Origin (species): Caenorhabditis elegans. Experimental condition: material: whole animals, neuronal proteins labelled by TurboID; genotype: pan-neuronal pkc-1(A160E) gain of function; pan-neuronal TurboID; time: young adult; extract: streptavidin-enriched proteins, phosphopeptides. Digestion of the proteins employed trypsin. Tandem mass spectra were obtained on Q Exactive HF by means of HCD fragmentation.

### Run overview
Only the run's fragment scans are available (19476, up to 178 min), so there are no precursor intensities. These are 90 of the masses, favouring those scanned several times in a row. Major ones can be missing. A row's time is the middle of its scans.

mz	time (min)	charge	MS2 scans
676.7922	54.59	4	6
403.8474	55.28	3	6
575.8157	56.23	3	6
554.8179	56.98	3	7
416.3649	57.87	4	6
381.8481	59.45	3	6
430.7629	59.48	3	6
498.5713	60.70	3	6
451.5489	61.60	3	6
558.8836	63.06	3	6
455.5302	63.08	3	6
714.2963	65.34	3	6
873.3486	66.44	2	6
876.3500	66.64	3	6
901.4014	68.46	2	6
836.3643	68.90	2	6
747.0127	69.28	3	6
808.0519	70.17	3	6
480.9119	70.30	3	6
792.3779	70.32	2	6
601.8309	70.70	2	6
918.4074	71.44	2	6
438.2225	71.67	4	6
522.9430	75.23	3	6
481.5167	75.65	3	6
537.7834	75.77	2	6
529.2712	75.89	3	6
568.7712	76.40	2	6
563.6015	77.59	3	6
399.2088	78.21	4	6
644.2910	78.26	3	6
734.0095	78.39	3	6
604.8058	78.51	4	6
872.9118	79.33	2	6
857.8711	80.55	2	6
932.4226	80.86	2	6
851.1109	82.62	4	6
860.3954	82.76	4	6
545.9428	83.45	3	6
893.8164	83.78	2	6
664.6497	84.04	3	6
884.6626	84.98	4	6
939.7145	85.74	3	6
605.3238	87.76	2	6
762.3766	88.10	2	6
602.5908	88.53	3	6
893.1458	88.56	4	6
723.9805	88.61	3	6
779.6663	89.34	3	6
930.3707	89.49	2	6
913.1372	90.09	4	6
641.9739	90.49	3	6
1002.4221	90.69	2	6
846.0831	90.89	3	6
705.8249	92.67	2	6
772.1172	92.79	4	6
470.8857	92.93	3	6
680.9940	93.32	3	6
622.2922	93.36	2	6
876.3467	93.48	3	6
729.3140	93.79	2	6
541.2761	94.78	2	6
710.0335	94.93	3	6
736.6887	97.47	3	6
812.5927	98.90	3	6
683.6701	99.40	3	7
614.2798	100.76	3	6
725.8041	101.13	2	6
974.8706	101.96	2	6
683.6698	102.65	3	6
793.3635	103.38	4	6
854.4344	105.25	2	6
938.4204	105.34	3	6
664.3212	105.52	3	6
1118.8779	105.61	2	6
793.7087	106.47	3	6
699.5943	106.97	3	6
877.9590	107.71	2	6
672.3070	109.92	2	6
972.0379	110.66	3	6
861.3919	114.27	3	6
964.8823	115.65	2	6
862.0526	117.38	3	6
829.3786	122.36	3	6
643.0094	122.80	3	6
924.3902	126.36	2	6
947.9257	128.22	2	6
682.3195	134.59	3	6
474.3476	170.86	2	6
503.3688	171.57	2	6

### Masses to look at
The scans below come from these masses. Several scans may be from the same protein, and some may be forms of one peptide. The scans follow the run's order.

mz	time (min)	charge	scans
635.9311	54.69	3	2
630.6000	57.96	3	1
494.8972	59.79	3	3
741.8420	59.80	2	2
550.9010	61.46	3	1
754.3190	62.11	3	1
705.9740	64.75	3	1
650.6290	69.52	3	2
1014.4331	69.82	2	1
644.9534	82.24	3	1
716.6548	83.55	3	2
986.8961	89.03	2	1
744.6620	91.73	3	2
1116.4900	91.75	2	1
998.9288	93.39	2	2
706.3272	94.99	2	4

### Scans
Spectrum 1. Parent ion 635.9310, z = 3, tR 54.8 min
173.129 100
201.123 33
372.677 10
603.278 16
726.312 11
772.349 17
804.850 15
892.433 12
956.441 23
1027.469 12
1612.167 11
ID: TVS[Phospho]SGTEHAPDHANM[Oxidation]QK
Match probability: 40%
Could also be: TVSS[Phospho]GTEHAPDHANM[Oxidation]QK (35%); TVSSGT[Phospho]EHAPDHANM[Oxidation]QK (10%)
The doubt is over which residue is modified.
Source protein: Globin-like protein 6 (glb-6, Q18086)
Explained peaks, taking the likeliest candidate:
* 173.129 = a2
* 201.123 = b2
* 372.677 = y6^2
* 603.278 = precursor-H3PO4^3
* 726.312 = y13^2
* 892.433 = y8-CH4SO
* 956.441 = y8
* 1027.469 = y9

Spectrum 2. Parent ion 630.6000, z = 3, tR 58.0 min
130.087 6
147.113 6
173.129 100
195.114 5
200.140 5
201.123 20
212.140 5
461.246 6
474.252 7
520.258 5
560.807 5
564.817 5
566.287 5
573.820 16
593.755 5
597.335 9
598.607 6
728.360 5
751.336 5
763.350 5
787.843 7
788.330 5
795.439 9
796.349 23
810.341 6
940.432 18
ID: TVS[Phospho]SGTEHAPDHANMQK
Match probability: 35%
Could also be: TVSS[Phospho]GTEHAPDHANMQK (35%); TVSSGT[Phospho]EHAPDHANMQK (15%)
The doubt is over which residue is modified.
Source protein: Globin-like protein 6 (glb-6, Q18086)
Explained peaks, taking the likeliest candidate:
* 130.087 = y1-NH3
* 147.113 = y1
* 173.129 = a2
* 201.123 = b2
* 520.258 = y4
* 728.360 = y6
* 796.349 = y15-H3PO4^2
* 940.432 = y8

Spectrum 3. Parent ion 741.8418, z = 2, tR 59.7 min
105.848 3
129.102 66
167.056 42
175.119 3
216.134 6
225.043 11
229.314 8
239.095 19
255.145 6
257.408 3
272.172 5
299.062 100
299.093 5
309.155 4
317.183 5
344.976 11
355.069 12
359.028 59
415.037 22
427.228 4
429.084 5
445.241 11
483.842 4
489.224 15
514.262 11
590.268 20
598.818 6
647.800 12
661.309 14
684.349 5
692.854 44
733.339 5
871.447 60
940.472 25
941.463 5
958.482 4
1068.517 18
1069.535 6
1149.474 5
ID: TSKQS[Phospho]PLATGC[Carbamidomethyl]PR
Match probability: 99%
Source protein: Globin-like protein 6 (glb-6, Q18086)
Explained peaks:
* 175.119 = y1
* 216.134 = internal SK
* 255.145 = y2-NH3
* 272.172 = y2
* 317.183 = b3
* 427.228 = b4-H2O
* 445.241 = b4
* 489.224 = y4
* 514.262 = b5-H3PO4
* 590.268 = y5
* 598.818 = y11-H3PO4^2
* 647.800 = y11^2
* 661.309 = y6
* 692.854 = precursor-H3PO4^2
* 871.447 = y8
* 940.472 = y9-H3PO4
* 1068.517 = y10-H3PO4
* 1149.474 = y10-NH3

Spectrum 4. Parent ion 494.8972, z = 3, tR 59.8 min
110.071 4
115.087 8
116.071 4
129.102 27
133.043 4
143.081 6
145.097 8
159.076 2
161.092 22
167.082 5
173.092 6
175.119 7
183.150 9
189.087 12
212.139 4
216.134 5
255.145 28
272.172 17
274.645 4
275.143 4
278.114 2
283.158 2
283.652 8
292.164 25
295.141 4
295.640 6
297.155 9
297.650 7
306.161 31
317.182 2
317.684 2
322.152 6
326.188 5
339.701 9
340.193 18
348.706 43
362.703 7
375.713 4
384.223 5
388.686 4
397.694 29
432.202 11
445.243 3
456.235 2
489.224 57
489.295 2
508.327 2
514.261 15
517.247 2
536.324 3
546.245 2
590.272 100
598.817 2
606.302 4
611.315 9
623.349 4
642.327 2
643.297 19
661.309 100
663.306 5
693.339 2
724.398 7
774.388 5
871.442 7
Same neutral mass as scan 3, at another charge and at about the same time. The peaks in common include scan 3's b3, b4, y1, y2, y4, y5, y6 and y8.
ID: TSKQS[Phospho]PLATGC[Carbamidomethyl]PR
Match probability: 99%
Source protein: Globin-like protein 6 (glb-6, Q18086)
Explained peaks:
* 133.043 = imm(C(cam))
* 145.097 = internal AT-CO
* 159.076 = internal TG
* 161.092 = a2
* 173.092 = internal AT
* 175.119 = y1
* 189.087 = b2
* 216.134 = internal SK
* 255.145 = y2-NH3
* 272.172 = y2
* 295.640 = y5^2
* 306.161 = b6-H3PO4^2
* 317.182 = b3
* 322.152 = y6-H2O^2
* 362.703 = b7-H3PO4^2
* 432.202 = y3
* 445.243 = b4
* 489.224 = y4
* 514.261 = b5-H3PO4
* 590.272 = y5
* 598.817 = y11-H3PO4^2
* 611.315 = b6-H3PO4
* 642.327 = y12-H3PO4^2
* 643.297 = y6-H2O
* 661.309 = y6
* 724.398 = b7-H3PO4
* 774.388 = y7
* 871.442 = y8

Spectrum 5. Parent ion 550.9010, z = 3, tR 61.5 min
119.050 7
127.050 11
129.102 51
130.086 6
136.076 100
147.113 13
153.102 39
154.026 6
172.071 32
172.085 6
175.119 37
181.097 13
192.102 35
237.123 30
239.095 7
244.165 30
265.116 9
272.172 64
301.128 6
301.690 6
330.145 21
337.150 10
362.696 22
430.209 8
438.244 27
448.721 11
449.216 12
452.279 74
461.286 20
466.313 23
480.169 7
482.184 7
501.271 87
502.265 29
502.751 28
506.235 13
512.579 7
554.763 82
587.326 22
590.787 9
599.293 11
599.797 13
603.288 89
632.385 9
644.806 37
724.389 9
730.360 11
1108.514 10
ID: YTT[Phospho]PPDGDHGNAAVR
Match probability: 98%
Source protein: Potassium voltage-gated channel unc-103 (unc-103, G5EFJ9)
Explained peaks:
* 136.076 = imm(Y)
* 175.119 = y1
* 237.123 = a2
* 265.116 = b2
* 362.696 = y7^2
* 448.721 = y9^2
* 506.235 = y10^2
* 554.763 = y11^2
* 587.326 = y6
* 603.288 = y12^2
* 644.806 = y13-H3PO4^2
* 724.389 = y7
* 1108.514 = y11

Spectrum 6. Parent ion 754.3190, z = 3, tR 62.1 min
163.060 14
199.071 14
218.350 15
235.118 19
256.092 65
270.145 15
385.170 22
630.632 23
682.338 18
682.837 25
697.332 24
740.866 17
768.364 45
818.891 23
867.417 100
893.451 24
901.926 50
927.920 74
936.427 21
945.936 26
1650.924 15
ID: GSESS[Phospho]PTGDDRGGESSQFRPK
Match probability: 85%
Source protein: GLOBIN domain-containing protein (glb-16, Q9GYP4)
Explained peaks:
* 256.092 = b3-H2O
* 682.338 = y12^2
* 682.837 = y12^2 isotope
* 768.364 = y14^2
* 818.891 = y15^2
* 867.417 = y16^2
* 901.926 = y17-H3PO4^2

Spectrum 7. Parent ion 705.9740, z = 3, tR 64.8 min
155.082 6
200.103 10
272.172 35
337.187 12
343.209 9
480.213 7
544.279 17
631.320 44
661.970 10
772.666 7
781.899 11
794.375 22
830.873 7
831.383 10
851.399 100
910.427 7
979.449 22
ID: QAS[Phospho]LDKDGGNAQGYSSNPRA
Match probability: 90%
Source protein: Amiloride-sensitive sodium channel (del-6, Q8MPW0)
Explained peaks:
* 200.103 = b2
* 343.209 = y3
* 544.279 = y5
* 631.320 = y6
* 794.375 = y7
* 851.399 = y8
* 979.449 = y9

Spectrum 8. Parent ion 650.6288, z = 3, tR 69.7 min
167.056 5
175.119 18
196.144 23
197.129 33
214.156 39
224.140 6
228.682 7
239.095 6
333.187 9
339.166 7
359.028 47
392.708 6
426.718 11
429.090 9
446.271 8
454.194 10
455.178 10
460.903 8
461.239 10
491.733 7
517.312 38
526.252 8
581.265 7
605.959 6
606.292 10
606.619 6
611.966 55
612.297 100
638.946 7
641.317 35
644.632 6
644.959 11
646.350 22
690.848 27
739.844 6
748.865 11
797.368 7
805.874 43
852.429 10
ID: QLDDVGRTDS[Phospho]HEALSAR
Match probability: 85%
Could also be: QLDDVGRT[Phospho]DSHEALSAR (10%)
The doubt is over which residue is modified.
Source protein: Chloride channel protein (clh-6, G5EC75)
Explained peaks, taking the likeliest candidate:
* 175.119 = y1
* 214.156 = a2
* 224.140 = b2-H2O
* 333.187 = y3
* 339.166 = b3-H2O
* 392.708 = b7^2
* 426.718 = y8-H3PO4^2
* 446.271 = y4
* 454.194 = b4-H2O
* 455.178 = b4-NH3
* 491.733 = b9-H2O^2
* 517.312 = y5
* 641.317 = y12-H3PO4^2
* 644.632 = precursor-H2O^3
* 644.959 = precursor-NH3^3
* 646.350 = y6
* 690.848 = y13-H3PO4^2
* 739.844 = y13^2
* 797.368 = y14^2
* 805.874 = y15-H3PO4^2
* 852.429 = y8-H3PO4

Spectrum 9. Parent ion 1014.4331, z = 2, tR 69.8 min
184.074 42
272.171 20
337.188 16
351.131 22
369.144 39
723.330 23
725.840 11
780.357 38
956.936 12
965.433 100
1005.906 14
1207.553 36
ID: [Gln->pyro-Glu]-QAS[Phospho]LDKDGGNAQGYSSNPR
Match probability: 90%
Source protein: Amiloride-sensitive sodium channel (del-6, Q8MPW0)
Explained peaks:
* 272.171 = y2
* 723.330 = y6
* 725.840 = y14^2
* 780.357 = y7
* 965.433 = precursor-H3PO4^2
* 1005.906 = precursor-NH3^2
* 1207.553 = y12

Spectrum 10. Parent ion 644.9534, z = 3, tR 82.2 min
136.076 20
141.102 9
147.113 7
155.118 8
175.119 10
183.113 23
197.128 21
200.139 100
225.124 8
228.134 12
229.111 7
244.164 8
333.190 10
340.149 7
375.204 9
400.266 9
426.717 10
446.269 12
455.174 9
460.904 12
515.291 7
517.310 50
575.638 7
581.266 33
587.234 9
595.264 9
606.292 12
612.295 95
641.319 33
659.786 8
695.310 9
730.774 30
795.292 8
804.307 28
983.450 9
Relative to scan 8, the neutral mass is about 17.03 Da lighter. Recurring here: that scan's y1, y3, y4 and y5.
ID: [Gln->pyro-Glu]-QLDDVGRTDS[Phospho]HEALSAR
Match probability: 95%
Source protein: Chloride channel protein (clh-6, G5EC75)
Explained peaks:
* 175.119 = y1
* 197.128 = a2
* 225.124 = b2
* 333.190 = y3
* 340.149 = b3
* 426.717 = y8-H3PO4^2
* 446.269 = y4
* 455.174 = b4
* 517.310 = y5
* 595.264 = b11-H3PO4^2
* 612.295 = precursor-H3PO4^3
* 641.319 = y12-H3PO4^2
* 659.786 = b12-H3PO4^2
* 695.310 = b13-H3PO4^2
* 983.450 = b9

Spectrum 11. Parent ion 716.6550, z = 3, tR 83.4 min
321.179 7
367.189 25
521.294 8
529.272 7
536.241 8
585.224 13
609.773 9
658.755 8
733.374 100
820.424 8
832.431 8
ID: KREDS[Phospho]QTDEFVPDSLSSK
Match probability: 60%
Could also be: KREDSQT[Phospho]DEFVPDSLSSK (30%)
The doubt is over which residue is modified.
Source protein: Uncharacterized protein byn-1 (byn-1, Q20932)
Explained peaks, taking the likeliest candidate:
* 321.179 = y3
* 367.189 = y7^2
* 521.294 = y5
* 529.272 = b4
* 536.241 = b9-H3PO4^2
* 585.224 = b9^2
* 609.773 = b10-H3PO4^2
* 658.755 = b10^2
* 733.374 = y7
* 832.431 = y8

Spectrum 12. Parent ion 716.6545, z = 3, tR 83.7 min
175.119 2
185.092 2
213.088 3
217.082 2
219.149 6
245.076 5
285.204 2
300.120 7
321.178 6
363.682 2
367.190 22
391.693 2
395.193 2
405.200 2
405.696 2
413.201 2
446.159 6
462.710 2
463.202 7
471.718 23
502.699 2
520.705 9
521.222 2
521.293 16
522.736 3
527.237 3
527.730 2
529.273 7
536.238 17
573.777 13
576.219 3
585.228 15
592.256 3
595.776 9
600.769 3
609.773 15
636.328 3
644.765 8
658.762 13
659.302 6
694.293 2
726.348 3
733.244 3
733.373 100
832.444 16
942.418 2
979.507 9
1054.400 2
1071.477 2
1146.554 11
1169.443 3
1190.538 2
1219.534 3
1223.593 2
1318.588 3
ID: KREDS[Phospho]QTDEFVPDSLSSK
Match probability: 90%
Could also be: KREDSQT[Phospho]DEFVPDSLSSK (5%)
The doubt is over which residue is modified.
Source protein: Uncharacterized protein byn-1 (byn-1, Q20932)
Explained peaks, taking the likeliest candidate:
* 185.092 = internal PD-CO
* 213.088 = internal PD
* 217.082 = internal TD
* 245.076 = internal ED
* 285.204 = b2
* 300.120 = internal PDS
* 321.178 = y3
* 363.682 = b6-H3PO4^2
* 367.190 = y7^2
* 413.201 = internal PDSL
* 471.718 = b8-H3PO4^2
* 520.705 = b8^2
* 521.293 = y5
* 529.273 = b4
* 536.238 = b9-H3PO4^2
* 576.219 = b9-H2O^2
* 585.228 = b9^2
* 609.773 = b10-H3PO4^2
* 636.328 = y6
* 658.762 = b10^2
* 659.302 = b11-H3PO4^2
* 726.348 = b6-H3PO4
* 733.373 = y7
* 832.444 = y8
* 942.418 = b8-H3PO4
* 979.507 = y9
* 1071.477 = b9-H3PO4
* 1169.443 = b9
* 1223.593 = y11

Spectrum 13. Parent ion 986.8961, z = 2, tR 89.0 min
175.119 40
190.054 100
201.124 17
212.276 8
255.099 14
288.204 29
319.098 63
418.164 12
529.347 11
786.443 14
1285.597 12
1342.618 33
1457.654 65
ID: [Acetyl]-M[Oxidation]EVDGAS[Phospho]DDEQEQIIR
Match probability: 99%
Source protein: RNB domain-containing protein (CELE_W06E11.1, Q23206)
Explained peaks:
* 175.119 = y1
* 190.054 = b1
* 255.099 = b2-CH4SO
* 288.204 = y2
* 319.098 = b2
* 418.164 = b3
* 529.347 = y4
* 786.443 = y6
* 1285.597 = y11-H3PO4
* 1342.618 = y12-H3PO4
* 1457.654 = y13-H3PO4

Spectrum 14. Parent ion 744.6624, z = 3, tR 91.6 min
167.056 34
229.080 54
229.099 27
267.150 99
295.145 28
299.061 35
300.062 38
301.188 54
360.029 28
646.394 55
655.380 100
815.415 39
ID: FFSDSQSSS[Phospho]PPAVC[Carbamidomethyl]PVSAPGK
Match probability: 30%
Could also be: FFSDSQSS[Phospho]SPPAVC[Carbamidomethyl]PVSAPGK (10%); FFSDSQS[Phospho]SSPPAVC[Carbamidomethyl]PVSAPGK (5%); FFSDS[Phospho]QSSSPPAVC[Carbamidomethyl]PVSAPGK (5%)
The doubt is over which residue is modified.
Source protein: Globin-like protein 6 (glb-6, Q18086), if the peptide is right
Explained peaks, taking the likeliest candidate:
* 267.150 = a2
* 295.145 = b2
* 301.188 = y3
* 655.380 = y7
* 815.415 = y8

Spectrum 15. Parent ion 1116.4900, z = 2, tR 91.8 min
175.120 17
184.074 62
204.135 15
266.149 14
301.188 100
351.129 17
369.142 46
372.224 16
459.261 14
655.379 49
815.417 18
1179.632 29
ID: FFSDSQSSS[Phospho]PPAVC[Carbamidomethyl]PVSAPGK
Match probability: 50%
Could also be: FFSDSQSS[Phospho]SPPAVC[Carbamidomethyl]PVSAPGK (15%); FFSDSQS[Phospho]SSPPAVC[Carbamidomethyl]PVSAPGK (10%); FFSDS[Phospho]QSSSPPAVC[Carbamidomethyl]PVSAPGK (5%)
The doubt is over which residue is modified.
Source protein: Globin-like protein 6 (glb-6, Q18086), if the peptide is right
Explained peaks, taking the likeliest candidate:
* 204.135 = y2
* 266.149 = internal PPA
* 301.188 = y3
* 372.224 = y4
* 459.261 = y5
* 655.379 = y7
* 815.417 = y8
* 1179.632 = y12

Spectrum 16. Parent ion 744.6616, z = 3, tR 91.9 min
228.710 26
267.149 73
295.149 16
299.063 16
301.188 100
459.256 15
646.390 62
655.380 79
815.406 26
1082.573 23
ID: FFSDSQSSS[Phospho]PPAVC[Carbamidomethyl]PVSAPGK
Match probability: 50%
Could also be: FFSDSQSS[Phospho]SPPAVC[Carbamidomethyl]PVSAPGK (15%); FFSDSQS[Phospho]SSPPAVC[Carbamidomethyl]PVSAPGK (10%); FFSDS[Phospho]QSSSPPAVC[Carbamidomethyl]PVSAPGK (10%)
The doubt is over which residue is modified.
Source protein: Globin-like protein 6 (glb-6, Q18086), if the peptide is right
Explained peaks, taking the likeliest candidate:
* 267.149 = a2
* 295.149 = b2
* 301.188 = y3
* 459.256 = y5
* 655.380 = y7
* 815.406 = y8
* 1082.573 = y11

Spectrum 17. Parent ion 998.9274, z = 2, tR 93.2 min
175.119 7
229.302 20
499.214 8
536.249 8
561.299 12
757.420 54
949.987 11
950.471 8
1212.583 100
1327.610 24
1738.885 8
ID: TS[Phospho]SNSLDPNEDPVSGLER
Match probability: 25%
Could also be: TSS[Phospho]NSLDPNEDPVSGLER (25%); TSSNS[Phospho]LDPNEDPVSGLER (25%); T[Phospho]SSNSLDPNEDPVSGLER (10%)
The doubt is over which residue is modified.
Source protein: Chloride channel protein (clh-6, G5EC75)
Explained peaks, taking the likeliest candidate:
* 175.119 = y1
* 561.299 = y5
* 757.420 = y7
* 1212.583 = y11
* 1327.610 = y12

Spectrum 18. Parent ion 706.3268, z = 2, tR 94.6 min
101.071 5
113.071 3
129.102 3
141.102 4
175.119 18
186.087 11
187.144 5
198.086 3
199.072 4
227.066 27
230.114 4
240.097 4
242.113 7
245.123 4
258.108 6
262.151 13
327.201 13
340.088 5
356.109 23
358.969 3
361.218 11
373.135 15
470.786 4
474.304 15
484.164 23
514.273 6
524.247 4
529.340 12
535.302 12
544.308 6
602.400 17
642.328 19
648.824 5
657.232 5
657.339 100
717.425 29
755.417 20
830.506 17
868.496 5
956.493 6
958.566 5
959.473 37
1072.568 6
ID: [Acetyl]-S[Phospho]DEQIDKLVSR
Match probability: 99%
Source protein: Ubiquitin-like modifier-activating enzyme 5 (uba-5, P91430)
Explained peaks:
* 101.071 = imm(Q)
* 175.119 = y1
* 227.066 = b2-H3PO4
* 230.114 = internal EQ-CO
* 240.097 = internal EQ-H2O
* 245.123 = y2-NH3
* 258.108 = internal EQ
* 262.151 = y2
* 356.109 = b3-H3PO4
* 361.218 = y3
* 373.135 = internal DEQ
* 470.786 = y8-H2O^2
* 474.304 = y4
* 484.164 = b4-H3PO4
* 535.302 = y9-H2O^2
* 544.308 = y9^2
* 602.400 = y5
* 657.339 = precursor-H3PO4^2
* 717.425 = y6
* 830.506 = y7
* 958.566 = y8

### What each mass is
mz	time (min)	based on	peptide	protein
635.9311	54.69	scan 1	TVS[Phospho]SGTEHAPDHANM[Oxidation]QK (site uncertain)	glb-6
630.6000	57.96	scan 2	TVS[Phospho]SGTEHAPDHANMQK (site uncertain)	glb-6
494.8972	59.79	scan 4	TSKQS[Phospho]PLATGC[Carbamidomethyl]PR	glb-6
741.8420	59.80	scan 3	TSKQS[Phospho]PLATGC[Carbamidomethyl]PR	glb-6
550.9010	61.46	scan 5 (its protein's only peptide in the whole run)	YTT[Phospho]PPDGDHGNAAVR	unc-103 (rests on one peptide)
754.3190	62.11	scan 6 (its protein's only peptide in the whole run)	GSESS[Phospho]PTGDDRGGESSQFRPK	glb-16 (rests on one peptide)
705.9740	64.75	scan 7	QAS[Phospho]LDKDGGNAQGYSSNPRA	del-6
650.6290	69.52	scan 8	QLDDVGRTDS[Phospho]HEALSAR (site uncertain)	clh-6
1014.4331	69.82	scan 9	[Gln->pyro-Glu]-QAS[Phospho]LDKDGGNAQGYSSNPR	del-6
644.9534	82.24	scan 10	[Gln->pyro-Glu]-QLDDVGRTDS[Phospho]HEALSAR	clh-6
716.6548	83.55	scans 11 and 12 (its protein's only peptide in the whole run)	KREDS[Phospho]QTDEFVPDSLSSK (site uncertain)	byn-1 (rests on one peptide)
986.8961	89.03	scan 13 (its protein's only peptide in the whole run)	[Acetyl]-M[Oxidation]EVDGAS[Phospho]DDEQEQIIR	RNB domain-containing protein (Q23206) (rests on one peptide)
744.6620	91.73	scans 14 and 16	FFSDSQSSS[Phospho]PPAVC[Carbamidomethyl]PVSAPGK (only a guess)	glb-6, if the peptide is right
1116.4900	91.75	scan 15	FFSDSQSSS[Phospho]PPAVC[Carbamidomethyl]PVSAPGK (uncertain)	glb-6, if the peptide is right
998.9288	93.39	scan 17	TS[Phospho]SNSLDPNEDPVSGLER (site uncertain)	clh-6
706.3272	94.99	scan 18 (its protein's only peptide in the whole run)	[Acetyl]-S[Phospho]DEQIDKLVSR	uba-5 (rests on one peptide)

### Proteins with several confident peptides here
- Scans 1, 2, 3 and 4: 2 peptides of Globin-like protein 6 (glb-6, Q18086). These scans cover residues 97-109 and 143-159 of its 389 residues. Scans 14, 15 and 16 may belong here too.
- Scans 7 and 9: 2 peptides of Amiloride-sensitive sodium channel (del-6, Q8MPW0). These scans cover residues 558-577 of its 577 residues.
- Scans 8, 10 and 17: 2 peptides of Chloride channel protein (clh-6, G5EC75). These scans cover residues 9-26 and 52-68 of its 796 residues.